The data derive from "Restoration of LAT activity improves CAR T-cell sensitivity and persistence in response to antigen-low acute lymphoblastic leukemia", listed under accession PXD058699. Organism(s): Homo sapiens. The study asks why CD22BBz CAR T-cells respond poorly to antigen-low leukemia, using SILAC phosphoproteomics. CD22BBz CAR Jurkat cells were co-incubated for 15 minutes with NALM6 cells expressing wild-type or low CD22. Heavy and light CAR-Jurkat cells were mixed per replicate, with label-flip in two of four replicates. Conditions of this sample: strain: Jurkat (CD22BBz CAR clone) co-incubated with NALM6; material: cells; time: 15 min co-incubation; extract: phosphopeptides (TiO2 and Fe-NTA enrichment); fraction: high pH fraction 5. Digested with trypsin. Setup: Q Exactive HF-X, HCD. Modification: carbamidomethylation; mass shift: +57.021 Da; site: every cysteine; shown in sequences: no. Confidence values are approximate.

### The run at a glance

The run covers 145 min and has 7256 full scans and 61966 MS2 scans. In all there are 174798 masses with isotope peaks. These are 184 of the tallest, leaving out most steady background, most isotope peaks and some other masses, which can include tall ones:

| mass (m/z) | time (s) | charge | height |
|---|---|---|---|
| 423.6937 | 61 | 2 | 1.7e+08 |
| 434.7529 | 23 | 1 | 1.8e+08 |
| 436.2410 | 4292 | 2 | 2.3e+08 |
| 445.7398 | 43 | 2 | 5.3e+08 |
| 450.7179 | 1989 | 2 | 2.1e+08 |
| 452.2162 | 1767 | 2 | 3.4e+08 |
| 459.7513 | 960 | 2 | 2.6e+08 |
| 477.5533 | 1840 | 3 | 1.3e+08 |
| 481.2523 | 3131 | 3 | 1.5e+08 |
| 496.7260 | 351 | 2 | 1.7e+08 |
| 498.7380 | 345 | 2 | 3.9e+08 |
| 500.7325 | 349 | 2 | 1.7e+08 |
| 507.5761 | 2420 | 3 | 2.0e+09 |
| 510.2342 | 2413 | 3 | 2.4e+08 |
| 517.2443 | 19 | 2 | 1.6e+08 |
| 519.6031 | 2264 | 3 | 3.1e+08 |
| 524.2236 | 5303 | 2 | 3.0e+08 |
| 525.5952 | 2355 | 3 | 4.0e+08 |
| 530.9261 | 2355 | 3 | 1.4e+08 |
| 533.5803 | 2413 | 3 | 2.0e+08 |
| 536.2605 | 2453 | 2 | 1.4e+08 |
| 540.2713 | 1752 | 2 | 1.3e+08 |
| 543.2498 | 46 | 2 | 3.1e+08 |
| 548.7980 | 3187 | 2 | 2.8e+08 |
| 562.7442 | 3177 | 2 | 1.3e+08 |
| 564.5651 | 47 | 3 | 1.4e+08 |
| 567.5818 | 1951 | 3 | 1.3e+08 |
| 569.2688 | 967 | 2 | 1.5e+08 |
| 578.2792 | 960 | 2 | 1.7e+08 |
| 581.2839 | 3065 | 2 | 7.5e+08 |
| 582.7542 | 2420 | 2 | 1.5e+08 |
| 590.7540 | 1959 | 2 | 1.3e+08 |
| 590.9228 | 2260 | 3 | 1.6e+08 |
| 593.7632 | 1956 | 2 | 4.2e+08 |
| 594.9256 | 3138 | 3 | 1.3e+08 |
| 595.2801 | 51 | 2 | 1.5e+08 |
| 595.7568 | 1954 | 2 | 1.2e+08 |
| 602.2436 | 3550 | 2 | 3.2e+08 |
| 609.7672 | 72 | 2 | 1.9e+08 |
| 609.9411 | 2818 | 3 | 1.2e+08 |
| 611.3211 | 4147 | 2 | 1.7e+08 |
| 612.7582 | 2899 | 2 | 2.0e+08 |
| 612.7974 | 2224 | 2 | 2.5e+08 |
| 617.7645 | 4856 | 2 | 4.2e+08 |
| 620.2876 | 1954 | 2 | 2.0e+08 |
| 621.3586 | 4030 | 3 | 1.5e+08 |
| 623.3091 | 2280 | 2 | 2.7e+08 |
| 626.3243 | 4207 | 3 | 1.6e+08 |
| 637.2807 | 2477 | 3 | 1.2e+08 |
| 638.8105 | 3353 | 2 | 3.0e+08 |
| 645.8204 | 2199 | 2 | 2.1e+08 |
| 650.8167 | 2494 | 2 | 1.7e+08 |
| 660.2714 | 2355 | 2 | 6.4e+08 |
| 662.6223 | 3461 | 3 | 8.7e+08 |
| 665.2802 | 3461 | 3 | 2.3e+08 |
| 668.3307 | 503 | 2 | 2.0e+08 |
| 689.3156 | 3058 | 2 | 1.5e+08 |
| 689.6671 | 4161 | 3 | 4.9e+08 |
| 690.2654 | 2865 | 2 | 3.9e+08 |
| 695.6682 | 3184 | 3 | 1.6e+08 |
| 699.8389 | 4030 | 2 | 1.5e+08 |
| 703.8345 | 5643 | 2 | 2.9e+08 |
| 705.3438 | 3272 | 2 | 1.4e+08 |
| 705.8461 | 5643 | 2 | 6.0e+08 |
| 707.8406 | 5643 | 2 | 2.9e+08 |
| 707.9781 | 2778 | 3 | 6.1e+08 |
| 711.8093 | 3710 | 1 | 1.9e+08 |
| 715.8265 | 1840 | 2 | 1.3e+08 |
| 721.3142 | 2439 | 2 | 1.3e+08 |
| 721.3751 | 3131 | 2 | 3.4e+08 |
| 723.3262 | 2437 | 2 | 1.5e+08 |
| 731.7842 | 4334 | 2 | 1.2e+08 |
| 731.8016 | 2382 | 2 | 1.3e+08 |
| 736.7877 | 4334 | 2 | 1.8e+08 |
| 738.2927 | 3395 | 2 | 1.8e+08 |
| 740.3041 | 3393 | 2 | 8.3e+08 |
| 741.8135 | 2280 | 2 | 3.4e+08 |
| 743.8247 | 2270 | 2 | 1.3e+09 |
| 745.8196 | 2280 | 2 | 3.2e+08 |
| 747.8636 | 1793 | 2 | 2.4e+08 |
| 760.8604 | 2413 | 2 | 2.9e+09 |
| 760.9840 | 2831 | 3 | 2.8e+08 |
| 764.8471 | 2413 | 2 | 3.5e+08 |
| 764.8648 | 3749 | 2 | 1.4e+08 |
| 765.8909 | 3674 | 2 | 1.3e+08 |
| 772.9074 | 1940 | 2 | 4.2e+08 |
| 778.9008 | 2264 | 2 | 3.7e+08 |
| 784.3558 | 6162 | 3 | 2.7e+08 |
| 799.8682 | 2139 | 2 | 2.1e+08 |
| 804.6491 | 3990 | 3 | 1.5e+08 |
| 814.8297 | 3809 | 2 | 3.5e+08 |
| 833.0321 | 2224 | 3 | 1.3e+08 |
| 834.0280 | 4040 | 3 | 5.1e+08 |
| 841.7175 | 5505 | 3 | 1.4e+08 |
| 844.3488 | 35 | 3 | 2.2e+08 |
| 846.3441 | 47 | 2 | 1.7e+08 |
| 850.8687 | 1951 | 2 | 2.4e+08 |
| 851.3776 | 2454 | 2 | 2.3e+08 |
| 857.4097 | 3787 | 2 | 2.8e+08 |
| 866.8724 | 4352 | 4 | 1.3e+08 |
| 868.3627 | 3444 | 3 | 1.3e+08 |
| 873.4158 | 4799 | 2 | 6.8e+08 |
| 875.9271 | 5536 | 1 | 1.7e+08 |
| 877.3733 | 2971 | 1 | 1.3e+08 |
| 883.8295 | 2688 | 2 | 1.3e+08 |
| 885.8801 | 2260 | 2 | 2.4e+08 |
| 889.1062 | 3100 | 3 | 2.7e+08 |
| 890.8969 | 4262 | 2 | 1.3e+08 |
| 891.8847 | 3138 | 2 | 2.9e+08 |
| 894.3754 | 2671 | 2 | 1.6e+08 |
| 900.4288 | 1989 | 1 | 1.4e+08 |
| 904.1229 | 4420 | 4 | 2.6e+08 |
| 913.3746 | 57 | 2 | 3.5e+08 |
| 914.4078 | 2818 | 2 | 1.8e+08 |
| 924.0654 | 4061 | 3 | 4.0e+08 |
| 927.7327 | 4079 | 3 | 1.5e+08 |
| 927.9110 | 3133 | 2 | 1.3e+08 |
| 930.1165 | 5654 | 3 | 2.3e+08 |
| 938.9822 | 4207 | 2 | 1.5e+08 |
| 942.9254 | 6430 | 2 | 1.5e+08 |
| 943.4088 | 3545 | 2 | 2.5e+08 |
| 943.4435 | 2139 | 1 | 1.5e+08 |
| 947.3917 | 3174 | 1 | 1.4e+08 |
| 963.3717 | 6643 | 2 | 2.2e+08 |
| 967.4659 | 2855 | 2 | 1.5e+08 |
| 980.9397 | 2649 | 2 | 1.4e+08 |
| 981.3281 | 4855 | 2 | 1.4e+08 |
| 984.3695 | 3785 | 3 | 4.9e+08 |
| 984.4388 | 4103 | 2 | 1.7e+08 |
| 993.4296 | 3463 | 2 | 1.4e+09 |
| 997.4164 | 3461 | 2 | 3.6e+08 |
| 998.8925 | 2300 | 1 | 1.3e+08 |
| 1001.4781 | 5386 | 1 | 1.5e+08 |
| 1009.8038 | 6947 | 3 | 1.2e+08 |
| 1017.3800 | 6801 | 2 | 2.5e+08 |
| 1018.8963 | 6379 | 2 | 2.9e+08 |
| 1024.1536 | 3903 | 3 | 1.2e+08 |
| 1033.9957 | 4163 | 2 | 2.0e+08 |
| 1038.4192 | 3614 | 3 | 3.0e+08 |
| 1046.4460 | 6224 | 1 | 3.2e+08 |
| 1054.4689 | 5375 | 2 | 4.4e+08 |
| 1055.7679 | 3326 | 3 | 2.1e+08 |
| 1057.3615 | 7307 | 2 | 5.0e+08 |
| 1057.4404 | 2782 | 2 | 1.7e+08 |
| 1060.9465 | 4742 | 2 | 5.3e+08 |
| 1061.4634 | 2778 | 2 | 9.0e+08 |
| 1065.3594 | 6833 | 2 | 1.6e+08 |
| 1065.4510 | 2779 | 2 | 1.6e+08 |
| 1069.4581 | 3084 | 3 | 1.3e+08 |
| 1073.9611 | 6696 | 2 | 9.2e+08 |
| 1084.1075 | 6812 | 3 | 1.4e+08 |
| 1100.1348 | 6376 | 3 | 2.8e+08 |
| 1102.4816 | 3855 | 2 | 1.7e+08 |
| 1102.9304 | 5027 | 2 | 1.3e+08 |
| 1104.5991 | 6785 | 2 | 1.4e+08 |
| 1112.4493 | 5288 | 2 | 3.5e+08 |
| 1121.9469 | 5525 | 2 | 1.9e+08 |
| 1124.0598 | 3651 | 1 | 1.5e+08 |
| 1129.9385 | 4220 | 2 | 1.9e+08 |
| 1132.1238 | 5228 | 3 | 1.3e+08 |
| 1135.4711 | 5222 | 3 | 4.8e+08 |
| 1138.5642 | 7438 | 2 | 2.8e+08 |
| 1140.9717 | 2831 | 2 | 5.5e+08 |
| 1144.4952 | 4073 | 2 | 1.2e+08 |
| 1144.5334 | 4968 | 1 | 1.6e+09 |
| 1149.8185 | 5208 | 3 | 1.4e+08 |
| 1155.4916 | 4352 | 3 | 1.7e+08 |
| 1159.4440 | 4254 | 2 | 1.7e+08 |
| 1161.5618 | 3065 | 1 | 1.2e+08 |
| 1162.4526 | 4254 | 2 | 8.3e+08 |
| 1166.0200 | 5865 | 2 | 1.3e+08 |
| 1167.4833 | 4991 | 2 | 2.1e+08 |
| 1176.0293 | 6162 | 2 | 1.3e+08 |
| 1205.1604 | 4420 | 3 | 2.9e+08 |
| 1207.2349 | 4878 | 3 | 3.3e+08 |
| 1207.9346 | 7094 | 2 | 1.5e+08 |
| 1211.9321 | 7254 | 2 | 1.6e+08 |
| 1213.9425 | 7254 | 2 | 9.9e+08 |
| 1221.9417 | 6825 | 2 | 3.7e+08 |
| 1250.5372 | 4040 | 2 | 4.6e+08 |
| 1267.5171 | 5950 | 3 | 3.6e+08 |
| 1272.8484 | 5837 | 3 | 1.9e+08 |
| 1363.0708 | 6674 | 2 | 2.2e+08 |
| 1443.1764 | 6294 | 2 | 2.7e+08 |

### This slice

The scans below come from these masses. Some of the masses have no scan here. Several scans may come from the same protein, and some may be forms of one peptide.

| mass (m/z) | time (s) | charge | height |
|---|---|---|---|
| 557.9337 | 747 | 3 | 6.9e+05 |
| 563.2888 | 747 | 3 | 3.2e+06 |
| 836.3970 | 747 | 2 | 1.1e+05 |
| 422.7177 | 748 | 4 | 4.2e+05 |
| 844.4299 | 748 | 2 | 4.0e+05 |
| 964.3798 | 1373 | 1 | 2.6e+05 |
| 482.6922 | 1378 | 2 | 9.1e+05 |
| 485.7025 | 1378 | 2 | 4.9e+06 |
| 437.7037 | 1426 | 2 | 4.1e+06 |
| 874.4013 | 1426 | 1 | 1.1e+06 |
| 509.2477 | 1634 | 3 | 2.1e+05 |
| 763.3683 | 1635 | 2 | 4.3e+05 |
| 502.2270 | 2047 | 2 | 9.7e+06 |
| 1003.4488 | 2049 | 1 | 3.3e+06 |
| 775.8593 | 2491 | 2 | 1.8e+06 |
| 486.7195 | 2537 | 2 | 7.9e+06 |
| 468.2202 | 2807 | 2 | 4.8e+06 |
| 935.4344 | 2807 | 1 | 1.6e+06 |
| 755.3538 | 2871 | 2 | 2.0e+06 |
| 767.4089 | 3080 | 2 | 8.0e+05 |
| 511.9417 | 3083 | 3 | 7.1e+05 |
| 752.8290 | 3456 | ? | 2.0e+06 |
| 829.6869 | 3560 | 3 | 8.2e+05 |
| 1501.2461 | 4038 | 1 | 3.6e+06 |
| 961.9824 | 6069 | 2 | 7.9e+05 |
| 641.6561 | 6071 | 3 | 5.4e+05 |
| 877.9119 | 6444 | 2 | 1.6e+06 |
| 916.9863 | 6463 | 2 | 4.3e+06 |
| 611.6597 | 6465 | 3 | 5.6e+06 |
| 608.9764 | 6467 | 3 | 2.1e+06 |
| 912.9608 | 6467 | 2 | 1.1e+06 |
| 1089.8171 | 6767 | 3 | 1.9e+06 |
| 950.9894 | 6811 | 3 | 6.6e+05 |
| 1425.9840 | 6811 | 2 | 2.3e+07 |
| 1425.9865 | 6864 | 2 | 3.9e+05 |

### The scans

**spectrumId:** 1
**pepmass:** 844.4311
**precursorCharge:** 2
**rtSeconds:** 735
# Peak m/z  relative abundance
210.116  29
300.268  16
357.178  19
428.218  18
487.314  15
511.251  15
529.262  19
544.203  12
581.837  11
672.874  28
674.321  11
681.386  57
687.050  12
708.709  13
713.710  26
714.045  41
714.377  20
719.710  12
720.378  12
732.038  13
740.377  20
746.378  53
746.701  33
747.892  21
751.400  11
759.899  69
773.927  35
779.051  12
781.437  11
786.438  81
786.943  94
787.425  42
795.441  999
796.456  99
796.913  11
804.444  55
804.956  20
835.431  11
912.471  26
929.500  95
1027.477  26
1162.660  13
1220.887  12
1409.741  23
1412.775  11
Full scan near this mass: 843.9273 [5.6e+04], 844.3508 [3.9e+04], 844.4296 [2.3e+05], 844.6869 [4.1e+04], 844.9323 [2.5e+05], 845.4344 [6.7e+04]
Top candidate: VEQATK(+4.03)PS(+79.97)FESGR(+6.02)R(+6.02) (prob. 90%); or VEQATK(+4.03)PSFES(+79.97)GR(+6.02)R(+6.02) (prob. 10%)
These differ only in where the modification sits.
Protein: RNA-binding motif protein, X chromosome (RBMX, P38159)
Fragment ions for the first candidate: 795.441 [precursor-H3PO4²⁺]; 929.500 [y8-H3PO4]; 681.386 [y12-H3PO4²⁺]; 1027.477 [y8]; 1409.741 [b13-H3PO4]; 357.178 [b3]; 529.262 [b5]; 428.218 [b4]; 511.251 [b5-H2O]; 487.314 [y4]; 1162.660 [y10-H3PO4]; 581.837 [y10-H3PO4²⁺]; 835.431 [precursor-H2O²⁺]

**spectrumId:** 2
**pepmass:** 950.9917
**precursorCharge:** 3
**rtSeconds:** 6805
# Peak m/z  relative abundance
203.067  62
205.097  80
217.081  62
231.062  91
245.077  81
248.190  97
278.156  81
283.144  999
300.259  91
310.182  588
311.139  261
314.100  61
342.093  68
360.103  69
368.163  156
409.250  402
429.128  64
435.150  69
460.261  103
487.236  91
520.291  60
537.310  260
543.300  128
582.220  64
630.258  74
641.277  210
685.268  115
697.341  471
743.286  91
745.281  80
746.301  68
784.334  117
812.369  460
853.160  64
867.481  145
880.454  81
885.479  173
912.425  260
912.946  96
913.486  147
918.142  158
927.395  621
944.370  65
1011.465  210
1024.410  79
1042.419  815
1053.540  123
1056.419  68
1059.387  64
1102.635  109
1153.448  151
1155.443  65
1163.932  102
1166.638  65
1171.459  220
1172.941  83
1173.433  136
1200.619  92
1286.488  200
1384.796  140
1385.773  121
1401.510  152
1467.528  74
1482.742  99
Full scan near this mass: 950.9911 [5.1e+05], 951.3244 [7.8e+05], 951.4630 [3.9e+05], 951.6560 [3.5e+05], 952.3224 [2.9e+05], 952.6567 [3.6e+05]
Top candidate: YFGFDDLS(+79.97)ES(+79.97)EDDEDDDCQVER(+6.02) (prob. 99%)
Protein: Wings apart-like protein homolog (WAPL, Q7Z5K2)
Fragment ions: 283.144 [a2]; 1042.419 [y8]; 927.395 [y7]; 310.182 [y2]; 697.341 [y5]; 812.369 [y6]; 409.250 [y3]; 311.139 [b2]; 537.310 [y4]; 1171.459 [y9]; 1286.488 [y10]; 368.163 [b3]; 1401.510 [y11]; 1153.448 [y9-H2O]; 231.062 [DD internal]; 245.077 [ED internal]; 205.097 [FG internal]; 745.281 [b6]; 1024.410 [y8-H2O]; 630.258 [b5]; 360.103 [EDD internal]; 435.150 [GFDD internal]; 342.093 [EDD-H2O internal]; 1056.419 [b9-H3PO4]; 203.067 [DD-CO internal]; 217.081 [ED-CO internal]; 520.291 [y4-NH3]

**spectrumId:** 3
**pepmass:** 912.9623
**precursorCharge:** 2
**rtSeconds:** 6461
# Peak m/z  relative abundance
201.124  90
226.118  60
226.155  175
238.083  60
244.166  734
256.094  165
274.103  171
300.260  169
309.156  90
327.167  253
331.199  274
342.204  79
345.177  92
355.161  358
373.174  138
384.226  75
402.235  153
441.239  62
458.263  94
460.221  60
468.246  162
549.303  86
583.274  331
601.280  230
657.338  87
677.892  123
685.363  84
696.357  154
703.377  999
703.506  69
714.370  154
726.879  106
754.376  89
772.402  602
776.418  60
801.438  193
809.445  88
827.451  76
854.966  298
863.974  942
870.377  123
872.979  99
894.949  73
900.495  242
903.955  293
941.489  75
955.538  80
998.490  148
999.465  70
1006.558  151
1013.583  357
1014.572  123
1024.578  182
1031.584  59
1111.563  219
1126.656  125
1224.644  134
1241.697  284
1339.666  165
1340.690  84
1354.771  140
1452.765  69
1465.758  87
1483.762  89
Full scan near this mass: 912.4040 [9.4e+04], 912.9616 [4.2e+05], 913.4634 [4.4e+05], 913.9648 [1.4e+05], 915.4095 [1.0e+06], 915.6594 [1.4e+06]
Top candidate: EGSVLDILKS(+79.97)PGFASPK (prob. 99%)
Protein: Nuclear pore complex protein Nup153 (NUP153, P49790)
Fragment ions: 703.377 [y7]; 863.974 [precursor-H3PO4²⁺]; 244.166 [y2]; 772.402 [y8-H3PO4]; 355.161 [b4-H2O]; 1013.583 [y10-H3PO4]; 583.274 [b6-H2O]; 903.955 [precursor-H2O²⁺]; 1241.697 [y12-H3PO4]; 331.199 [y3]; 900.495 [y9-H3PO4]; 601.280 [b6]; 1111.563 [y10]; 1024.578 [b10-H3PO4]; 226.155 [y2-H2O]; 274.103 [b3]; 1339.666 [y12]; 256.094 [b3-H2O]; 468.246 [b5-H2O]; 714.370 [b7]; 696.357 [b7-H2O]; 402.235 [y4]; 998.490 [y9]; 1354.771 [y13-H3PO4]; 373.174 [b4]; 1224.644 [y11]; 1126.656 [y11-H3PO4]; 677.892 [y13-H3PO4²⁺]; 870.377 [y8]; 726.879 [y13²⁺]; 345.177 [a4]; 1483.762 [b15-H3PO4]; 809.445 [b8-H2O]; 549.303 [y5]; 685.363 [y7-H2O]; 955.538 [b9]; 342.204 [LDI internal]; 827.451 [b8]; 384.226 [y4-H2O]; 1452.765 [y13]; 776.418 [y14²⁺]; 460.221 [PGFAS internal]

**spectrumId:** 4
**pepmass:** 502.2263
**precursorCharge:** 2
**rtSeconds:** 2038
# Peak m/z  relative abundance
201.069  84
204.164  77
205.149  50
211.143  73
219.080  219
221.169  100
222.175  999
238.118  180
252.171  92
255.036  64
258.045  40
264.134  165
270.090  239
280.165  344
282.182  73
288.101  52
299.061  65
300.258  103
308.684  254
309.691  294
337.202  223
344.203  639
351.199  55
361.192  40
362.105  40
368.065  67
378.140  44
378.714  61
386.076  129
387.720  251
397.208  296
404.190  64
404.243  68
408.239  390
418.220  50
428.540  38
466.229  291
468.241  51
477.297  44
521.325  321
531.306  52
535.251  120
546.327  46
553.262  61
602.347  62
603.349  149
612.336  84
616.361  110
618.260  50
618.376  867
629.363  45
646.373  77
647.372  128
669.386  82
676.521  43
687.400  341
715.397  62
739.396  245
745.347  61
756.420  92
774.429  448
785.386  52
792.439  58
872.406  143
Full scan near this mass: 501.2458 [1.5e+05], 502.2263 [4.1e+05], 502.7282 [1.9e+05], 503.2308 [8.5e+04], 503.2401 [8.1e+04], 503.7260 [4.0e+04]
Top candidate: MSS(+79.97)PLADAK(+4.03) (prob. 99%)
Protein: Nuclear pore complex protein Nup153 (NUP153, P49790)
Fragment ions: 222.175 [y2]; 618.376 [y6]; 344.203 [y7-H3PO4²⁺]; 774.429 [y8-H3PO4]; 408.239 [y4]; 687.400 [y7-H3PO4]; 521.325 [y5]; 397.208 [PLAD internal]; 309.691 [y6²⁺]; 387.720 [y8-H3PO4²⁺]; 337.202 [y3]; 219.080 [b2]; 872.406 [y8]; 386.076 [b3]; 201.069 [b2-H2O]; 204.164 [y2-H2O]; 211.143 [PL internal]; 282.182 [PLA internal]; 368.065 [b3-H2O]; 255.036 [SS(+79.97) internal]; 288.101 [b3-H3PO4]; 205.149 [y2-NH3]; 378.140 [S(+79.97)PL internal]

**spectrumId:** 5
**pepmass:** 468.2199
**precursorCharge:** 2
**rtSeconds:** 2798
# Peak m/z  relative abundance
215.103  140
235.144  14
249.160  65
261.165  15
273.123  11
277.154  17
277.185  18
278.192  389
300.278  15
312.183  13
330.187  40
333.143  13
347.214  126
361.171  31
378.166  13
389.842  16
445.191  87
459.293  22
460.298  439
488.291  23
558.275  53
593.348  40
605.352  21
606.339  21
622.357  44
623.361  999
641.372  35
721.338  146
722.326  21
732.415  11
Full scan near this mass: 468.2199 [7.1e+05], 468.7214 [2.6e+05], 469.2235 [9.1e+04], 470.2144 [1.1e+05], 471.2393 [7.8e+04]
Top candidate: DVYLS(+79.97)PR(+6.02) (prob. 99%)
Protein: RNA-binding motif protein, X chromosome (RBMX, P38159) (or a close relative)
Fragment ions: 623.361 [y5-H3PO4]; 460.298 [y4-H3PO4]; 278.192 [y2]; 721.338 [y5]; 215.103 [b2]; 347.214 [y3-H3PO4]; 445.191 [y3]; 249.160 [YL-CO internal]; 558.275 [y4]; 361.171 [y5²⁺]; 277.154 [YL internal]; 261.165 [y2-NH3]; 312.183 [y5-H3PO4²⁺]; 378.166 [b3]

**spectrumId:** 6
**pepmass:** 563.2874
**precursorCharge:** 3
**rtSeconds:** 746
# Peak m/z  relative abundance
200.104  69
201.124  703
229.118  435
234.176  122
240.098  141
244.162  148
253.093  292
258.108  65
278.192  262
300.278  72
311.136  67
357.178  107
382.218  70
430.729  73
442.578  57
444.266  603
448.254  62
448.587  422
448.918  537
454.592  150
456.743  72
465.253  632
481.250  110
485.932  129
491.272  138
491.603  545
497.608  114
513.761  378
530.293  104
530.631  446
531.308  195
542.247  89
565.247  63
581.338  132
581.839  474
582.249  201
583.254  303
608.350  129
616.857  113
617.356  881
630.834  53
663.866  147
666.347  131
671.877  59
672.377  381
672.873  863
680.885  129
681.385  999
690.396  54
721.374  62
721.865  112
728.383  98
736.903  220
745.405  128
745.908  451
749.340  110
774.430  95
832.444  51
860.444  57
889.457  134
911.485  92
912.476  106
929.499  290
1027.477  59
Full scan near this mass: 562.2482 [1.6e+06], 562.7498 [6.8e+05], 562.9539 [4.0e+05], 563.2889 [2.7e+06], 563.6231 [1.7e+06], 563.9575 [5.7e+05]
Top candidate: VEQATK(+4.03)PS(+79.97)FESGR(+6.02)R(+6.02) (prob. 90%); or VEQATK(+4.03)PSFES(+79.97)GR(+6.02)R(+6.02) (prob. 10%)
These differ only in where the modification sits.
Protein: RNA-binding motif protein, X chromosome (RBMX, P38159)
Fragment ions for the first candidate: 681.385 [y12-H3PO4²⁺]; 617.356 [y11-H3PO4²⁺]; 201.124 [a2]; 465.253 [y8-H3PO4²⁺]; 581.839 [y10-H3PO4²⁺]; 745.908 [y13-H3PO4²⁺]; 530.631 [precursor-H3PO4³⁺]; 229.118 [b2]; 929.499 [y8-H3PO4]; 244.162 [y4²⁺]; 240.098 [EQ-H2O internal]; 666.347 [y11²⁺]; 234.176 [TK(+4.03) internal]; 721.865 [y12-NH3²⁺]; 357.178 [b3]; 382.218 [y6²⁺]; 200.104 [QA internal]; 258.108 [EQ internal]; 721.374 [y12-H2O²⁺]; 1027.477 [y8]; 630.834 [y10²⁺]; 832.444 [y7-H3PO4]

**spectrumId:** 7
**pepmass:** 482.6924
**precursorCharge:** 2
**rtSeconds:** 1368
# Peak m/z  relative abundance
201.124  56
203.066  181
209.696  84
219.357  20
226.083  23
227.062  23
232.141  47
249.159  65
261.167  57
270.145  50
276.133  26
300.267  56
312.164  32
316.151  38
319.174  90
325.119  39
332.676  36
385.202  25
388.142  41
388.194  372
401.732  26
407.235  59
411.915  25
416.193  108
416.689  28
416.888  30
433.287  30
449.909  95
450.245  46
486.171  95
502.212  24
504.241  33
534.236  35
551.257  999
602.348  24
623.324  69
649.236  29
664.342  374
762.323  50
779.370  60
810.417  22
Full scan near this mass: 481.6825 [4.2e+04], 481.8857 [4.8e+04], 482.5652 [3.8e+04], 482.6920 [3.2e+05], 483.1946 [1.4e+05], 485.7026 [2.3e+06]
Top candidate: SDLYS(+79.97)SGR (prob. 95%)
Protein: RNA-binding motif protein, X chromosome (RBMX, P38159)
Fragment ions: 551.257 [y5-H3PO4]; 664.342 [y6-H3PO4]; 388.194 [y4-H3PO4]; 203.066 [b2]; 486.171 [y4]; 319.174 [y3]; 779.370 [y7-H3PO4]; 762.323 [y6]; 232.141 [y2]; 325.119 [y5²⁺]; 316.151 [b3]; 332.676 [y6-H3PO4²⁺]; 649.236 [y5]; 276.133 [y5-H3PO4²⁺]

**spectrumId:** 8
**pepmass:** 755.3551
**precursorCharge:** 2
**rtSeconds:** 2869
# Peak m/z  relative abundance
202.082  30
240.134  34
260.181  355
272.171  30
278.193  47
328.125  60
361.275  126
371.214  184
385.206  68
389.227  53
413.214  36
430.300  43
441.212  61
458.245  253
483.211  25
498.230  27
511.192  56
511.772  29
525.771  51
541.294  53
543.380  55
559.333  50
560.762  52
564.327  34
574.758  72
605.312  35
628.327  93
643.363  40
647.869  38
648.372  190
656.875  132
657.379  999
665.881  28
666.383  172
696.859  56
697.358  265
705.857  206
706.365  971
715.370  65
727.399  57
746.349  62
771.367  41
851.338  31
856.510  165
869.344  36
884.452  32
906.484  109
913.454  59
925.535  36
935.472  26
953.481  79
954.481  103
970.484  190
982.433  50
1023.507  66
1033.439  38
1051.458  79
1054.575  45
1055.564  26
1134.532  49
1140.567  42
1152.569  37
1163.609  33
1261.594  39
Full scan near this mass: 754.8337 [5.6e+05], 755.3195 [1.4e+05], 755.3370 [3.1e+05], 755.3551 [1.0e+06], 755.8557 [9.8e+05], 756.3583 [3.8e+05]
Top candidate: R(+6.02)PES(+79.97)PSEIS(+79.97)PIK(+4.03) (prob. 99%)
Protein: Wings apart-like protein homolog (WAPL, Q7Z5K2)
Fragment ions: 706.365 [precursor-H3PO4²⁺]; 260.181 [b2]; 458.245 [b4-H3PO4]; 371.214 [b3-H2O]; 856.510 [y8-H3PO4]; 361.275 [y3]; 954.481 [y8]; 1051.458 [b9-H3PO4]; 574.758 [b10-H3PO4²⁺]; 1023.507 [y9-H3PO4]; 746.349 [precursor-H2O²⁺]; 543.380 [y5-H3PO4]; 389.227 [b3]; 982.433 [b8]; 430.300 [y4-H3PO4]; 771.367 [b7-H3PO4]; 1261.594 [b11-H3PO4]; 869.344 [b7]; 884.452 [b8-H3PO4]; 851.338 [b7-H2O]; 483.211 [b8-NH3²⁺]

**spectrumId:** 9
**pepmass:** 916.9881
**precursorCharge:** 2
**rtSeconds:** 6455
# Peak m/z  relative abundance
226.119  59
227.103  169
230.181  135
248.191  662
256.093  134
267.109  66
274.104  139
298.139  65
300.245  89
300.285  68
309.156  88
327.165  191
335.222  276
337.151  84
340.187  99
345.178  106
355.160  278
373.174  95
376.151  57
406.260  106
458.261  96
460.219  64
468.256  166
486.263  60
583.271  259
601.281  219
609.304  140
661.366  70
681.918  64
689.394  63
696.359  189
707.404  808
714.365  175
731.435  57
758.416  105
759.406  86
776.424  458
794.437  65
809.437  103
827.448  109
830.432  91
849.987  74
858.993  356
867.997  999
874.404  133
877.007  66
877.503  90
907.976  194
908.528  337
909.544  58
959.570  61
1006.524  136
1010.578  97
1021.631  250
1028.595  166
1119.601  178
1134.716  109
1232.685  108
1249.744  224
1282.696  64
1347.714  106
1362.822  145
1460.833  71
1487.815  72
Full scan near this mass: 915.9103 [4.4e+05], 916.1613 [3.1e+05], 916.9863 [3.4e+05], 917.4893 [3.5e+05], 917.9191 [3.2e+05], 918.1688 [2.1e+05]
Relative to scan 3, the neutral mass is about 8.05 Da heavier. Shared peaks include scan 3's b3, b4, b6, b7 and b8. Moved by the same mass: scan 3's y9 to 1006.524, y10 to 1119.601, y11 to 1232.685, y12 to 1347.714.
Top candidate: EGSVLDILK(+4.03)S(+79.97)PGFASPK(+4.03) (prob. 99%)
Protein: Nuclear pore complex protein Nup153 (NUP153, P49790)
Fragment ions: 867.997 [precursor-H3PO4²⁺]; 707.404 [y7]; 248.191 [y2]; 776.424 [y8-H3PO4]; 908.528 [y9-H3PO4]; 355.160 [b4-H2O]; 335.222 [y3]; 583.271 [b6-H2O]; 1021.631 [y10-H3PO4]; 1249.744 [y12-H3PO4]; 601.281 [b6]; 907.976 [precursor-H2O²⁺]; 696.359 [b7-H2O]; 1119.601 [y10]; 714.365 [b7]; 1028.595 [b10-H3PO4]; 1362.822 [y13-H3PO4]; 274.104 [b3]; 1006.524 [y9]; 230.181 [y2-H2O]; 256.093 [b3-H2O]; 874.404 [y8]; 827.448 [b8]; 1134.716 [y11-H3PO4]; 1232.685 [y11]; 1347.714 [y12]; 406.260 [y4]; 345.178 [a4]; 809.437 [b8-H2O]; 458.261 [a5]; 373.174 [b4]; 1487.815 [b15-H3PO4]; 460.219 [PGFAS internal]; 681.918 [y13-H3PO4²⁺]; 689.394 [y7-H2O]; 959.570 [b9]; 486.263 [b5]

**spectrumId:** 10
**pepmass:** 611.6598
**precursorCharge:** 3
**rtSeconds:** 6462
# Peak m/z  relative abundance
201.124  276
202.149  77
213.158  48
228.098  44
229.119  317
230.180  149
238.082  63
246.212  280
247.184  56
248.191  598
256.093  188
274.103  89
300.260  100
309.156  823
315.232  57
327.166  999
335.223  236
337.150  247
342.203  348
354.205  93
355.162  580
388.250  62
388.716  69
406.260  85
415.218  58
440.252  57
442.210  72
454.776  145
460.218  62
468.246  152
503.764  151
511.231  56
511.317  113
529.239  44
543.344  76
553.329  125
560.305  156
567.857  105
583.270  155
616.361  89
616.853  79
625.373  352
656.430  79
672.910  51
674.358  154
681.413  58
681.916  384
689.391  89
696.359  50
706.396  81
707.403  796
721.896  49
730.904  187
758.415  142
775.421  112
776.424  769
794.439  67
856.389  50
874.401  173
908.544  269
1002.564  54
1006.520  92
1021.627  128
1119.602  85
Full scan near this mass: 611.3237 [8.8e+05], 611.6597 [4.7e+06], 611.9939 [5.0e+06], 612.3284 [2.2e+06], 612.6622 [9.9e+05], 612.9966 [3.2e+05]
Same neutral mass as scan 9, in a different charge state and at about the same time. Shared peaks include that scan's b3, y2, y3, y4, y7, y8, y9 and y10.
Top candidate: EGSVLDILK(+4.03)S(+79.97)PGFASPK(+4.03) (prob. 99%)
Protein: Nuclear pore complex protein Nup153 (NUP153, P49790)
Fragment ions: 707.403 [y7]; 776.424 [y8-H3PO4]; 248.191 [y2]; 355.162 [b4-H2O]; 681.916 [y13-H3PO4²⁺]; 625.373 [y12-H3PO4²⁺]; 342.203 [LDI internal]; 229.119 [LD internal]; 246.212 [LK(+4.03) internal]; 201.124 [LD-CO internal]; 908.544 [y9-H3PO4]; 335.223 [y3]; 256.093 [b3-H2O]; 730.904 [y13²⁺]; 874.401 [y8]; 560.305 [y10²⁺]; 583.270 [b6-H2O]; 674.358 [y12²⁺]; 468.246 [b5-H2O]; 503.764 [y9²⁺]; 230.180 [y2-H2O]; 454.776 [y9-H3PO4²⁺]; 1021.627 [y10-H3PO4]; 553.329 [y5]; 511.317 [y10-H3PO4²⁺]; 567.857 [y11-H3PO4²⁺]; 354.205 [y7²⁺]; 1006.520 [y9]; 274.103 [b3]; 689.391 [y7-H2O]; 1119.602 [y10]; 406.260 [y4]; 616.853 [y11²⁺]; 388.716 [y8-H3PO4²⁺]; 460.218 [PGFAS internal]; 388.250 [y4-H2O]; 415.218 [SVLD internal]; 696.359 [b7-H2O]; 856.389 [y8-H2O]; 721.896 [y13-H2O²⁺]; 213.158 [VL internal]

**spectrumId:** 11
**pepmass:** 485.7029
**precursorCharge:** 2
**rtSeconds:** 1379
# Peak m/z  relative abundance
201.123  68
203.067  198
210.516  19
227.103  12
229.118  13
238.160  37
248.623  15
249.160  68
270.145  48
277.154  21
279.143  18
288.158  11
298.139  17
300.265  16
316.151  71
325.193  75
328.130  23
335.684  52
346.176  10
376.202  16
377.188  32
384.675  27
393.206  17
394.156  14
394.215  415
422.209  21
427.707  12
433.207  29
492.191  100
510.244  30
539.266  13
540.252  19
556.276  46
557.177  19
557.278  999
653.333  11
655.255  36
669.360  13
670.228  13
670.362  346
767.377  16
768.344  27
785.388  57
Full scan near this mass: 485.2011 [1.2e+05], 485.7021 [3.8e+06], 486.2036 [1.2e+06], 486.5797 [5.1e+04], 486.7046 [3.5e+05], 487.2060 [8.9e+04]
Compared with scan 7, this peptide measures about 6.02 Da heavier. The peaks in common include that scan's b2 and b3. Shifted by that mass, divided by the ion's charge: that scan's y2 to 238.160, y3 to 325.193, y4 to 492.191, y5 to 655.255, y5²⁺ to 328.130.
Top candidate: SDLYS(+79.97)SGR(+6.02) (prob. 95%)
Protein: RNA-binding motif protein, X chromosome (RBMX, P38159)
Fragment ions: 557.278 [y5-H3PO4]; 394.215 [y4-H3PO4]; 670.362 [y6-H3PO4]; 203.067 [b2]; 492.191 [y4]; 325.193 [y3]; 316.151 [b3]; 249.160 [LY-CO internal]; 201.123 [DL-CO internal]; 785.388 [y7-H3PO4]; 335.684 [y6-H3PO4²⁺]; 238.160 [y2]; 655.255 [y5]; 384.675 [y6²⁺]; 768.344 [y6]; 328.130 [y5²⁺]; 277.154 [LY internal]; 279.143 [y5-H3PO4²⁺]; 298.139 [b3-H2O]; 229.118 [DL internal]; 288.158 [a3]

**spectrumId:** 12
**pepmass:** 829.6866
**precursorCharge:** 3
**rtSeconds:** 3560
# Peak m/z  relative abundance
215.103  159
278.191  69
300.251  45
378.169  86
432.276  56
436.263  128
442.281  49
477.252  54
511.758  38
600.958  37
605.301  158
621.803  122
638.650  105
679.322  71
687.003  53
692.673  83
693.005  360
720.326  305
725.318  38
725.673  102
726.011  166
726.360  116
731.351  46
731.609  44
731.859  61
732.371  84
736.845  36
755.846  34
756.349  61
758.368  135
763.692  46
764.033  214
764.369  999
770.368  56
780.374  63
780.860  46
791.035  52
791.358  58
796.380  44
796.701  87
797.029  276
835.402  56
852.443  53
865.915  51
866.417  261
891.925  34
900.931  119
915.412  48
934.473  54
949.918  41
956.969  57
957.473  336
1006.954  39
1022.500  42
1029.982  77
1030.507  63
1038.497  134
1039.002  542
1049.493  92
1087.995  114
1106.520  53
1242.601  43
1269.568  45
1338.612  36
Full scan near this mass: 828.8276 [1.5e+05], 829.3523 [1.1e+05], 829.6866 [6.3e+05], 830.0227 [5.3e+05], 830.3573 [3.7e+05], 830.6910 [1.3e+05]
Top candidate: DVYLS(+79.97)PR(+6.02)DDGYS(+79.97)TK(+4.03)DSYSSR(+6.02) (prob. 90%); or DVYLS(+79.97)PR(+6.02)DDGYST(+79.97)K(+4.03)DSYSSR(+6.02) (prob. 5%)
These differ only in where the modification sits.
Protein: RNA-binding motif protein, X chromosome (RBMX, P38159) (or a close relative)
Fragment ions for the first candidate: 720.326 [y6]; 797.029 [precursor-H3PO4³⁺]; 866.417 [y15-H3PO4²⁺]; 215.103 [b2]; 605.301 [y5]; 621.803 [y11-H3PO4²⁺]; 1087.995 [y18-H3PO4²⁺]; 1049.493 [b9-H3PO4]; 378.169 [b3]; 679.322 [y12-H3PO4²⁺]; 934.473 [b8-H3PO4]; 477.252 [y8²⁺]; 1106.520 [b10-H3PO4]; 852.443 [y7]; 915.412 [y15²⁺]; 1269.568 [b11-H3PO4]; 1242.601 [y11-H3PO4]; 1022.500 [y9-H3PO4]; 949.918 [y16-H3PO4²⁺]; 511.758 [y9-H3PO4²⁺]; 736.845 [y13-H3PO4²⁺]

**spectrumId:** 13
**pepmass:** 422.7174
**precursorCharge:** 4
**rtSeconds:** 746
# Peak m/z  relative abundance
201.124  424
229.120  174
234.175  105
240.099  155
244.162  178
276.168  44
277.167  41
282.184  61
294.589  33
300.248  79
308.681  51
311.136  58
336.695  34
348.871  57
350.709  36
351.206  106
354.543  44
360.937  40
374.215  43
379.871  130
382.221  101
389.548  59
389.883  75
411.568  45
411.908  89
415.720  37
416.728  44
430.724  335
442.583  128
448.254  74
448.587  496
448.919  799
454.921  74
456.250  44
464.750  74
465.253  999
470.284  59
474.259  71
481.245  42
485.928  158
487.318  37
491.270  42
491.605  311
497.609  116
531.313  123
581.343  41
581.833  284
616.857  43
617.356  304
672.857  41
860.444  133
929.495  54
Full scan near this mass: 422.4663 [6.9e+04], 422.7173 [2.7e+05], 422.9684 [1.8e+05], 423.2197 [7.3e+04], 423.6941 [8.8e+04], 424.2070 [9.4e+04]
Same neutral mass as scan 6, in a different charge state and at about the same time. The peaks in common include that scan's b2, y4²⁺ and y6²⁺.
Top candidate: VEQATK(+4.03)PS(+79.97)FESGR(+6.02)R(+6.02) (prob. 99%)
Protein: RNA-binding motif protein, X chromosome (RBMX, P38159)
Fragment ions: 465.253 [y8-H3PO4²⁺]; 201.124 [a2]; 617.356 [y11-H3PO4²⁺]; 581.833 [y10-H3PO4²⁺]; 244.162 [y4²⁺]; 229.120 [b2]; 531.313 [y9-H3PO4²⁺]; 382.221 [y6²⁺]; 929.495 [y8-H3PO4]; 308.681 [y5²⁺]; 416.728 [y7-H3PO4²⁺]; 487.318 [y4]

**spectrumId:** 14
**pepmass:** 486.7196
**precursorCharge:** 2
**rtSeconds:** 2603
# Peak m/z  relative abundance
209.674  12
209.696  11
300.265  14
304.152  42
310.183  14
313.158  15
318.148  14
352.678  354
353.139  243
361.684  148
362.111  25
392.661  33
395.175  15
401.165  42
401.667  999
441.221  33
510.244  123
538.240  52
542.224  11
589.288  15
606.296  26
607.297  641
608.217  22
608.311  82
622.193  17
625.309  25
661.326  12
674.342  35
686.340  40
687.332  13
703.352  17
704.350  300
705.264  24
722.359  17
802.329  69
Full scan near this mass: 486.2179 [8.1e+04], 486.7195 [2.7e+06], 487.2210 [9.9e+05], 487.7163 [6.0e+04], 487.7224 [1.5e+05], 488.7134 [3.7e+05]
Top candidate: GLPPS(+79.97)MER(+6.02) (prob. 99%)
Protein: RNA-binding motif protein, X chromosome (RBMX, P38159)
Fragment ions: 401.667 [y6²⁺]; 607.297 [y5-H3PO4]; 352.678 [y6-H3PO4²⁺]; 704.350 [y6-H3PO4]; 353.139 [y5²⁺]; 510.244 [y4-H3PO4]; 802.329 [y6]; 304.152 [y5-H3PO4²⁺]; 441.221 [y3]; 392.661 [y6-H2O²⁺]; 362.111 [PPS(+79.97) internal]; 705.264 [y5]; 608.217 [y4]; 622.193 [PPS(+79.97)ME internal]; 310.183 [y2]

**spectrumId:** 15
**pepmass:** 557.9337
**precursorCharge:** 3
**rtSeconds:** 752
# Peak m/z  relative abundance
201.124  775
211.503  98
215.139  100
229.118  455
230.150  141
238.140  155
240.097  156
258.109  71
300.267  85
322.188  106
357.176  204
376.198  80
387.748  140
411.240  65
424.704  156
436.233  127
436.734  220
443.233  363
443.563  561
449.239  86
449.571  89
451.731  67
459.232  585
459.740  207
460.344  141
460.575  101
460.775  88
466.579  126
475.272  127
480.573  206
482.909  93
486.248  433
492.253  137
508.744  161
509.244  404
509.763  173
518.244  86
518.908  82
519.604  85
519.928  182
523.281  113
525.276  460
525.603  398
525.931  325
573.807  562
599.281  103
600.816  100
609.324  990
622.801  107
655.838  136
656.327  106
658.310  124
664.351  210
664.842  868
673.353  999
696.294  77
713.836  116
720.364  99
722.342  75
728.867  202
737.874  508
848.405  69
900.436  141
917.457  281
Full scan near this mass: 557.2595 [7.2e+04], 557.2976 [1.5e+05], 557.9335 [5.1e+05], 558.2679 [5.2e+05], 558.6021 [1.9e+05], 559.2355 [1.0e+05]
Compared with scan 6, this peptide measures about 16.06 Da lighter. The peaks in common include scan 6's b2 and b3. Moved by the same mass, divided by the ion's charge: that scan's y10²⁺ to 622.801, y11²⁺ to 658.310.
Top candidate: VEQATKPS(+79.97)FESGRR (prob. 98%)
Protein: RNA-binding motif protein, X chromosome (RBMX, P38159)
Fragment ions: 673.353 [y12-H3PO4²⁺]; 609.324 [y11-H3PO4²⁺]; 201.124 [a2]; 459.232 [y8-H3PO4²⁺]; 573.807 [y10-H3PO4²⁺]; 737.874 [y13-H3PO4²⁺]; 525.276 [precursor-H3PO4³⁺]; 229.118 [b2]; 917.457 [y8-H3PO4]; 357.176 [b3]; 240.097 [EQ-H2O internal]; 238.140 [y4²⁺]; 230.150 [TK internal]; 475.272 [y4]; 658.310 [y11²⁺]; 713.836 [y12-NH3²⁺]; 523.281 [y9-H3PO4²⁺]; 622.801 [y10²⁺]; 376.198 [y6²⁺]; 722.342 [y12²⁺]; 258.109 [EQ internal]

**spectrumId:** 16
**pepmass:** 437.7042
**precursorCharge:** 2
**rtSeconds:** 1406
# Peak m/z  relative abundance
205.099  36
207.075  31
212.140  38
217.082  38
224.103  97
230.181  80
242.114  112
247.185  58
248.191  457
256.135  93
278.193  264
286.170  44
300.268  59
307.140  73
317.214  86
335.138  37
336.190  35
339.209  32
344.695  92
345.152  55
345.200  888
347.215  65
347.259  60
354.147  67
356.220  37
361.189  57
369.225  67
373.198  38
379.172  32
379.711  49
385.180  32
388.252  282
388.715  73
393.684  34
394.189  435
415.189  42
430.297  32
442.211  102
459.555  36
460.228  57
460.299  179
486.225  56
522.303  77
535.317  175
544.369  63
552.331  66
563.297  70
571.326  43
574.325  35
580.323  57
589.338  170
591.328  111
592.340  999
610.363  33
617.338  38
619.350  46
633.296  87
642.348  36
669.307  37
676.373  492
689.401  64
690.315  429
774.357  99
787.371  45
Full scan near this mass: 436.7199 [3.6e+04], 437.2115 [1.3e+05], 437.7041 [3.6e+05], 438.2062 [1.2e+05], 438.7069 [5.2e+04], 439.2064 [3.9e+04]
Top candidate: SPGFAS(+79.97)PK(+4.03) (prob. 99%)
Protein: Nuclear pore complex protein Nup153 (NUP153, P49790)
Fragment ions: 592.340 [y6-H3PO4]; 345.200 [y7-H3PO4²⁺]; 248.191 [y2]; 394.189 [y7²⁺]; 690.315 [y6]; 388.252 [y4-H3PO4]; 535.317 [y5-H3PO4]; 242.114 [b3]; 442.211 [b5-H2O]; 224.103 [b3-H2O]; 633.296 [y5]; 317.214 [y3-H3PO4]; 230.181 [y2-H2O]; 388.715 [precursor-H3PO4²⁺]; 486.225 [y4]; 787.371 [y7]; 415.189 [y3]; 205.099 [GF internal]; 385.180 [y7-H2O²⁺]

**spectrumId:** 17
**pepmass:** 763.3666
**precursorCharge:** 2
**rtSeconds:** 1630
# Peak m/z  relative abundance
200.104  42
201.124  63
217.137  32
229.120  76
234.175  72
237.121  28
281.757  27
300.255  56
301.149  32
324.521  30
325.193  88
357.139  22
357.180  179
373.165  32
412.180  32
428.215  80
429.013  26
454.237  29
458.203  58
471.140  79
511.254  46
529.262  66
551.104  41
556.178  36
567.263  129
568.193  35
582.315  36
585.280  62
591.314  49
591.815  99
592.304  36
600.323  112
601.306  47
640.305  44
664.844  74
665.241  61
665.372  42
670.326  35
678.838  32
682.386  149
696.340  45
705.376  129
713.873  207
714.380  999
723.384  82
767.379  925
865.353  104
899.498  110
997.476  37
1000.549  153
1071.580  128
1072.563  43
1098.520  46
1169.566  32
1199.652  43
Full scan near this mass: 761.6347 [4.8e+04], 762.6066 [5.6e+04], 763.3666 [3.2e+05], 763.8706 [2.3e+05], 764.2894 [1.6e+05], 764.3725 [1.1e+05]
Compared with scan 6, the neutral mass is about 162.12 Da lighter. The peaks in common include scan 6's b2 and b3. Shifted by that mass, divided by the ion's charge: scan 6's y8 to 865.353 (y7 here), y11²⁺ to 585.280 (y10²⁺ here).
Top candidate: VEQATK(+4.03)PS(+79.97)FESGR(+6.02) (prob. 99%)
Protein: RNA-binding motif protein, X chromosome (RBMX, P38159)
Fragment ions: 714.380 [precursor-H3PO4²⁺]; 767.379 [y7-H3PO4]; 357.180 [b3]; 1000.549 [y9-H3PO4]; 1071.580 [y10-H3PO4]; 600.323 [y11-H3PO4²⁺]; 899.498 [y8-H3PO4]; 865.353 [y7]; 325.193 [y3]; 428.215 [b4]; 229.120 [b2]; 664.844 [y12-H3PO4²⁺]; 234.175 [TK(+4.03) internal]; 529.262 [b5]; 201.124 [a2]; 585.280 [y10²⁺]; 601.306 [y5]; 1098.520 [y9]; 511.254 [b5-H2O]; 640.305 [y11-H2O²⁺]; 1199.652 [y11-H3PO4]; 200.104 [QA internal]; 997.476 [y8]; 670.326 [y6-H3PO4]; 301.149 [QAT internal]; 1169.566 [y10]; 454.237 [y4]

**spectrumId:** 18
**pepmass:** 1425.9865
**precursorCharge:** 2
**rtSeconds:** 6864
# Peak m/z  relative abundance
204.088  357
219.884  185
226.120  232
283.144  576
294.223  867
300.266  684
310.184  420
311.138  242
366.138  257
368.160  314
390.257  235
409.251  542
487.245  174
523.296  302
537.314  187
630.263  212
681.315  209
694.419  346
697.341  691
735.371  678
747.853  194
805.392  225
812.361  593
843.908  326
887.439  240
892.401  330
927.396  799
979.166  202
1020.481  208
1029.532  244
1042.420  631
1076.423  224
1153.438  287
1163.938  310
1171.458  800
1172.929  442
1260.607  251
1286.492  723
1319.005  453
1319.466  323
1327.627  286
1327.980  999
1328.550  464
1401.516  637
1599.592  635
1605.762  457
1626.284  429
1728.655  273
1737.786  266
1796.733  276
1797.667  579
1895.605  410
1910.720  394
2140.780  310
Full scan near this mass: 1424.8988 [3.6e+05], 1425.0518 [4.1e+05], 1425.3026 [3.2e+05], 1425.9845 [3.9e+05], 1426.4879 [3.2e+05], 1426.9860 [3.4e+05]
Same neutral mass as scan 2, in a different charge state. Shared peaks include that scan's y4, y5, y6, y7, y8, y9, y10 and y11.
Top candidate: YFGFDDLS(+79.97)ES(+79.97)EDDEDDDCQVER(+6.02) (prob. 99%)
Protein: Wings apart-like protein homolog (WAPL, Q7Z5K2)
Fragment ions: 1171.458 [y9]; 927.396 [y7]; 1286.492 [y10]; 697.341 [y5]; 1401.516 [y11]; 1599.592 [y13-H3PO4]; 1042.420 [y8]; 812.361 [y6]; 283.144 [a2]; 409.251 [y3]; 310.184 [y2]; 1895.605 [y15-H3PO4]; 368.160 [b3]; 1153.438 [y9-H2O]; 311.138 [b2]; 630.263 [b5]; 537.314 [y4]

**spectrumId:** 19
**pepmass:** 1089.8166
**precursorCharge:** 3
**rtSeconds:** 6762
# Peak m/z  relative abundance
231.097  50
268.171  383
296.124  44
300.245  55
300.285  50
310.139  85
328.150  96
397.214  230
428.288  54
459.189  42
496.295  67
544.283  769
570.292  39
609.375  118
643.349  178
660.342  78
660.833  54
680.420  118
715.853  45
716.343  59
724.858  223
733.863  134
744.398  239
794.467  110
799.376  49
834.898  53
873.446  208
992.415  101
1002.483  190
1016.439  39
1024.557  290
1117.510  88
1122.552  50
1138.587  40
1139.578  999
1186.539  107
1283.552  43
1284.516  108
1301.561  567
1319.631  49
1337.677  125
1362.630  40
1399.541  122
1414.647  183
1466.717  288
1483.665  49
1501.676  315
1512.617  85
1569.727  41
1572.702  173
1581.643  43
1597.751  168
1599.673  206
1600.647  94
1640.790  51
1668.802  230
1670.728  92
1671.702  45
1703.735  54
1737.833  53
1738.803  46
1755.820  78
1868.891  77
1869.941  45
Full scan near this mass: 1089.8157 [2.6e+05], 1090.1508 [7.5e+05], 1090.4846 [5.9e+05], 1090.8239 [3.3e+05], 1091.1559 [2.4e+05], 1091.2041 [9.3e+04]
Top candidate: R(+6.02)YGLLANTEDPTEMASLDS(+79.97)DEETVFESR(+6.02) (prob. 99%)
Protein: Protein FAM174C (FAM174C, Q9BVV8)
Fragment ions: 1139.578 [b10]; 544.283 [y4]; 1301.561 [y11-H3PO4]; 268.171 [y2]; 1501.676 [y13-H3PO4]; 1024.557 [b9]; 1466.717 [b13]; 744.398 [y6]; 397.214 [y3]; 1668.802 [b15]; 724.858 [b13-H2O²⁺]; 873.446 [y7]; 1599.673 [y13]; 1002.483 [y8]; 1414.647 [y12-H3PO4]; 643.349 [y5]; 1572.702 [y14-H3PO4]; 1597.751 [b14]; 733.863 [b13²⁺]; 1337.677 [b12]; 1399.541 [y11]; 609.375 [b5]; 680.420 [b6]; 794.467 [b7]; 1284.516 [y10]; 1186.539 [y10-H3PO4]; 328.150 [PTE internal]; 1117.510 [y9]; 1512.617 [y12]; 310.139 [PTE-H2O internal]; 660.342 [b12-H2O²⁺]; 1755.820 [b16]; 1868.891 [b17]; 496.295 [b4]; 1703.735 [y15-H3PO4]; 660.833 [b12-NH3²⁺]; 834.898 [b15²⁺]; 1737.833 [b16-H2O]; 231.097 [TE internal]; 1122.552 [b10-NH3]; 799.376 [b14²⁺]; 1738.803 [b16-NH3]; 1581.643 [y13-H2O]; 459.189 [PTEM internal]; 570.292 [b10²⁺]

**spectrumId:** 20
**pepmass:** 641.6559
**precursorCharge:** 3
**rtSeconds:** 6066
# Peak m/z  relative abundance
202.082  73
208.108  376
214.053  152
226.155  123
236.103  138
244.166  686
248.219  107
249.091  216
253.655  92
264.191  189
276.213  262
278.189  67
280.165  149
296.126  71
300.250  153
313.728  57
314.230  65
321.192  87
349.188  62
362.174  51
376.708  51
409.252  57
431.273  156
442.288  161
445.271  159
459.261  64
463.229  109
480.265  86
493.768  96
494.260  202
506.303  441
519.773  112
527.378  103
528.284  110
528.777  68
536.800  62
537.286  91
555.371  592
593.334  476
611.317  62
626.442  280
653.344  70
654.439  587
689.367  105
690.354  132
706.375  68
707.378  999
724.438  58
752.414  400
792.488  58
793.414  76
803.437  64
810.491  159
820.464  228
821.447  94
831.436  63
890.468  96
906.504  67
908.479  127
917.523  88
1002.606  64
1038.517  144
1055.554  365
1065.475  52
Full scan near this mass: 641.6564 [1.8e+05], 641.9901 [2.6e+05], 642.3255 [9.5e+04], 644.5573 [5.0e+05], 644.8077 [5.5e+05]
Top candidate: R(+6.02)IPS(+79.97)IVSS(+79.97)PLNSPLDR(+6.02) (prob. 90%); or R(+6.02)IPS(+79.97)IVS(+79.97)SPLNSPLDR(+6.02) (prob. 5%)
These differ only in where the modification sits.
Protein: Nuclear pore complex protein Nup153 (NUP153, P49790)
Fragment ions for the first candidate: 707.378 [y6]; 555.371 [b5-H3PO4]; 654.439 [b6-H3PO4]; 593.334 [y5]; 506.303 [y4]; 752.414 [b6]; 276.213 [b2]; 820.464 [y7]; 442.288 [b4-H3PO4]; 690.354 [y6-NH3]; 908.479 [b8-H3PO4]; 248.219 [a2]; 689.367 [y6-H2O]; 493.768 [y9-H3PO4²⁺]; 821.447 [b7-H2O]; 253.655 [y4²⁺]; 537.286 [y10-H3PO4²⁺]; 917.523 [y8]; 202.082 [NS internal]; 653.344 [b5]; 278.189 [b5-H3PO4²⁺]; 459.261 [y8²⁺]; 803.437 [y7-NH3]; 409.252 [y3]; 376.708 [b6²⁺]

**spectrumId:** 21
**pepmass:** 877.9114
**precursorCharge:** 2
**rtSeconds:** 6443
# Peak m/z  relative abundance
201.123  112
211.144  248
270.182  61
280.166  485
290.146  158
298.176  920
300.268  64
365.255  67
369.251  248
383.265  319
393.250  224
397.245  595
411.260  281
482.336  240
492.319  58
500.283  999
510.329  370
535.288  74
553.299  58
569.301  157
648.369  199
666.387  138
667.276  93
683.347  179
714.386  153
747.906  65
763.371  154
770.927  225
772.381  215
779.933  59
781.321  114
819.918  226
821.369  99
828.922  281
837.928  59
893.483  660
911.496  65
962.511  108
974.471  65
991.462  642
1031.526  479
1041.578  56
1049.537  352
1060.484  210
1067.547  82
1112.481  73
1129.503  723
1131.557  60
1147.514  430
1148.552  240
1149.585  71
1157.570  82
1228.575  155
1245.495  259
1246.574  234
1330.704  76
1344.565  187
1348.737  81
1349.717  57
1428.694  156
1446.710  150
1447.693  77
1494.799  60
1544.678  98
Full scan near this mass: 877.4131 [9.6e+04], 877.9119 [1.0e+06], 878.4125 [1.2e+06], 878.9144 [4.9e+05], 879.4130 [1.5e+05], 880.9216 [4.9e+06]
Top candidate: IPSIVSS(+79.97)PLNS(+79.97)PLDR (prob. 98%)
Protein: Nuclear pore complex protein Nup153 (NUP153, P49790)
Fragment ions: 500.283 [y4]; 298.176 [b3]; 893.483 [y8-H3PO4]; 991.462 [y8]; 397.245 [PSIV internal]; 280.166 [b3-H2O]; 1147.514 [y10-H3PO4]; 510.329 [b5]; 383.265 [a4]; 411.260 [b4]; 828.922 [precursor-H3PO4²⁺]; 1245.495 [y10]; 211.144 [b2]; 482.336 [a5]; 1246.574 [y11-H3PO4]; 393.250 [b4-H2O]; 772.381 [y14-H3PO4²⁺]; 1060.484 [y9-H3PO4]; 1344.565 [y11]; 683.347 [y6-H3PO4]; 290.146 [y2]; 569.301 [y5-H3PO4]; 1446.710 [y13-H3PO4]; 666.387 [b7-H3PO4]; 781.321 [y6]; 201.123 [SI internal]; 821.369 [y14²⁺]; 1544.678 [y13]; 667.276 [y5]; 1157.570 [b11-H3PO4]; 270.182 [a3]; 492.319 [b5-H2O]

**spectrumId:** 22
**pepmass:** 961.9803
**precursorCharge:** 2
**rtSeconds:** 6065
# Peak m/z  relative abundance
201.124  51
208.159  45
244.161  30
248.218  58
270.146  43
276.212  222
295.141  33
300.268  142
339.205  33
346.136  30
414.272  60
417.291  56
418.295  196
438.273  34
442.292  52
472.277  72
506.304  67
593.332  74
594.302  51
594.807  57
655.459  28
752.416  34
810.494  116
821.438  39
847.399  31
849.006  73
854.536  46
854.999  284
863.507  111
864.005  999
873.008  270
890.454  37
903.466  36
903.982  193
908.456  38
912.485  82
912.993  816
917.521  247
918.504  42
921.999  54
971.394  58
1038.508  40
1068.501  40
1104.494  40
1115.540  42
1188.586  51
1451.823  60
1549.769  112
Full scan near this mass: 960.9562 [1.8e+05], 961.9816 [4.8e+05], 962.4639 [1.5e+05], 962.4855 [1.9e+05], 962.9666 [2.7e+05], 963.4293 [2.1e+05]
Same neutral mass as scan 20, in a different charge state and at about the same time. Recurring here: scan 20's b2, b6, y4, y5 and y8.
Top candidate: R(+6.02)IPS(+79.97)IVSS(+79.97)PLNSPLDR(+6.02) (prob. 60%); or R(+6.02)IPS(+79.97)IVS(+79.97)SPLNSPLDR(+6.02) (prob. 25%)
These differ only in where the modification sits.
Protein: Nuclear pore complex protein Nup153 (NUP153, P49790)
Fragment ions for the first candidate: 912.993 [precursor-H3PO4²⁺]; 917.521 [y8]; 276.212 [b2]; 1549.769 [y14-H3PO4]; 593.332 [y5]; 506.304 [y4]; 248.218 [a2]; 442.292 [b4-H3PO4]; 821.438 [b7-H2O]; 908.456 [b8-H3PO4]; 752.416 [b6]

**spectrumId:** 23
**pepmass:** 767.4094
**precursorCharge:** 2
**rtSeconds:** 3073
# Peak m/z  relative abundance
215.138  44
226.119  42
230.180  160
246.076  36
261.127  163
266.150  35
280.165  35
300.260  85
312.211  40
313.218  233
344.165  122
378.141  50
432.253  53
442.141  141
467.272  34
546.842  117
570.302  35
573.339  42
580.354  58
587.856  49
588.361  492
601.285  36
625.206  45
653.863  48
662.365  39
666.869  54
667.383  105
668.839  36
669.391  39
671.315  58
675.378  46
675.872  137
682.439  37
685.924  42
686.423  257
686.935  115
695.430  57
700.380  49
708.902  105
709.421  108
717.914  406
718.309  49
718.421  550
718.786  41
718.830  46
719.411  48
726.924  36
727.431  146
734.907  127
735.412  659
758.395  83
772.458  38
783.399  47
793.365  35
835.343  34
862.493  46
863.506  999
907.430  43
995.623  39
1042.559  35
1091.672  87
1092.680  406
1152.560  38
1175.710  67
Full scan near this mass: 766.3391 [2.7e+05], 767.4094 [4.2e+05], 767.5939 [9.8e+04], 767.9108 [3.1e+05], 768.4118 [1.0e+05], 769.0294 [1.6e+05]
Top candidate: LM(+15.99)T(+79.97)PK(+4.03)PVSIATNR(+6.02) (prob. 99%)
Protein: Nuclear pore complex protein Nup153 (NUP153, P49790)
Fragment ions: 863.506 [y8]; 735.412 [precursor-CH4SO²⁺]; 718.421 [precursor-H3PO4²⁺]; 588.361 [y11-H3PO4²⁺]; 1092.680 [y10]; 261.127 [b2]; 230.180 [PK(+4.03) internal]; 442.141 [b3]; 344.165 [b3-H3PO4]; 546.842 [y10²⁺]; 667.383 [y6]; 1175.710 [y11-H3PO4]; 580.354 [y5]; 671.315 [b5]; 432.253 [y8²⁺]; 378.141 [b3-CH4SO]; 573.339 [b5-H3PO4]; 995.623 [y9]; 467.272 [y4]

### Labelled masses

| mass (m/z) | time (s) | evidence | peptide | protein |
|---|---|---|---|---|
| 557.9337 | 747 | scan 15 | VEQATKPS(+79.97)FESGRR | RBMX |
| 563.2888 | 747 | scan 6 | VEQATK(+4.03)PS(+79.97)FESGR(+6.02)R(+6.02) (site uncertain) | RBMX |
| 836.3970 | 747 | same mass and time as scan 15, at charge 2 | VEQATKPS(+79.97)FESGRR | RBMX |
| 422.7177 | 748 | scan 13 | VEQATK(+4.03)PS(+79.97)FESGR(+6.02)R(+6.02) | RBMX |
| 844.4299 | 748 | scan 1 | VEQATK(+4.03)PS(+79.97)FESGR(+6.02)R(+6.02) (site uncertain) | RBMX |
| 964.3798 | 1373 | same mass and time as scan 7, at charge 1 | SDLYS(+79.97)SGR | RBMX |
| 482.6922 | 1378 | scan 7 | SDLYS(+79.97)SGR | RBMX |
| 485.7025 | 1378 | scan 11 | SDLYS(+79.97)SGR(+6.02) | RBMX |
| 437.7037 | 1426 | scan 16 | SPGFAS(+79.97)PK(+4.03) | NUP153 |
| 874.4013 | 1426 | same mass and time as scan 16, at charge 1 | SPGFAS(+79.97)PK(+4.03) | NUP153 |
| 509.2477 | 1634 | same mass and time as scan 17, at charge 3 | VEQATK(+4.03)PS(+79.97)FESGR(+6.02) | RBMX |
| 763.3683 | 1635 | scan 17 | VEQATK(+4.03)PS(+79.97)FESGR(+6.02) | RBMX |
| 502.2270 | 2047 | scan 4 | MSS(+79.97)PLADAK(+4.03) | NUP153 |
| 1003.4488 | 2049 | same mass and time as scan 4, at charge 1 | MSS(+79.97)PLADAK(+4.03) | NUP153 |
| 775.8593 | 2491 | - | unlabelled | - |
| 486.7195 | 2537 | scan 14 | GLPPS(+79.97)MER(+6.02) | RBMX |
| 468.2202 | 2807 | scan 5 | DVYLS(+79.97)PR(+6.02) | RBMX (or a close relative) |
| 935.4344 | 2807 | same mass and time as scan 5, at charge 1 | DVYLS(+79.97)PR(+6.02) | RBMX (or a close relative) |
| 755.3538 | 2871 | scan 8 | R(+6.02)PES(+79.97)PSEIS(+79.97)PIK(+4.03) | WAPL |
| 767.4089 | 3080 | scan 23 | LM(+15.99)T(+79.97)PK(+4.03)PVSIATNR(+6.02) | NUP153 |
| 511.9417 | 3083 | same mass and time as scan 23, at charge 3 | LM(+15.99)T(+79.97)PK(+4.03)PVSIATNR(+6.02) | NUP153 |
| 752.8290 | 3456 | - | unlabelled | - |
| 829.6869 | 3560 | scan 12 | DVYLS(+79.97)PR(+6.02)DDGYS(+79.97)TK(+4.03)DSYSSR(+6.02) (site uncertain) | RBMX (or a close relative) |
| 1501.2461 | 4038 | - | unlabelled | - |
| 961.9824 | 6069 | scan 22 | R(+6.02)IPS(+79.97)IVSS(+79.97)PLNSPLDR(+6.02) (site uncertain) | NUP153 |
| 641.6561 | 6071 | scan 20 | R(+6.02)IPS(+79.97)IVSS(+79.97)PLNSPLDR(+6.02) (site uncertain) | NUP153 |
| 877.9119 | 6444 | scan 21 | IPSIVSS(+79.97)PLNS(+79.97)PLDR | NUP153 |
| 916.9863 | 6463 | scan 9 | EGSVLDILK(+4.03)S(+79.97)PGFASPK(+4.03) | NUP153 |
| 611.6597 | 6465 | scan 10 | EGSVLDILK(+4.03)S(+79.97)PGFASPK(+4.03) | NUP153 |
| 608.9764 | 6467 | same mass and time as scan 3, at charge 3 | EGSVLDILKS(+79.97)PGFASPK | NUP153 |
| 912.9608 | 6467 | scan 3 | EGSVLDILKS(+79.97)PGFASPK | NUP153 |
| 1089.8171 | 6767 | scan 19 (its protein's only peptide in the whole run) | R(+6.02)YGLLANTEDPTEMASLDS(+79.97)DEETVFESR(+6.02) | FAM174C (rests on one peptide) |
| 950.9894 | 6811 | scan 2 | YFGFDDLS(+79.97)ES(+79.97)EDDEDDDCQVER(+6.02) | WAPL |
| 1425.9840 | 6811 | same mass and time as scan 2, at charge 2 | YFGFDDLS(+79.97)ES(+79.97)EDDEDDDCQVER(+6.02) | WAPL |
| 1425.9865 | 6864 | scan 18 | YFGFDDLS(+79.97)ES(+79.97)EDDEDDDCQVER(+6.02) | WAPL |

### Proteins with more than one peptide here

- Scans 1, 5, 6, 7, 11, 12, 13, 14, 15 and 17: 6 peptides of RNA-binding motif protein, X chromosome (RBMX, P38159). These scans cover residues 81-94, 204-223, 332-339 and 348-355 of its 391 residues. 2 of the peptides could also come from a close relative.
- Scans 2, 8 and 18: 2 peptides of Wings apart-like protein homolog (WAPL, Q7Z5K2). These scans cover residues 218-229 and 452-473 of its 1190 residues.
- Scans 3, 4, 9, 10, 16, 20, 21, 22 and 23: 6 peptides of Nuclear pore complex protein Nup153 (NUP153, P49790). These scans cover residues 318-342, 367-379 and 605-621 of its 1475 residues.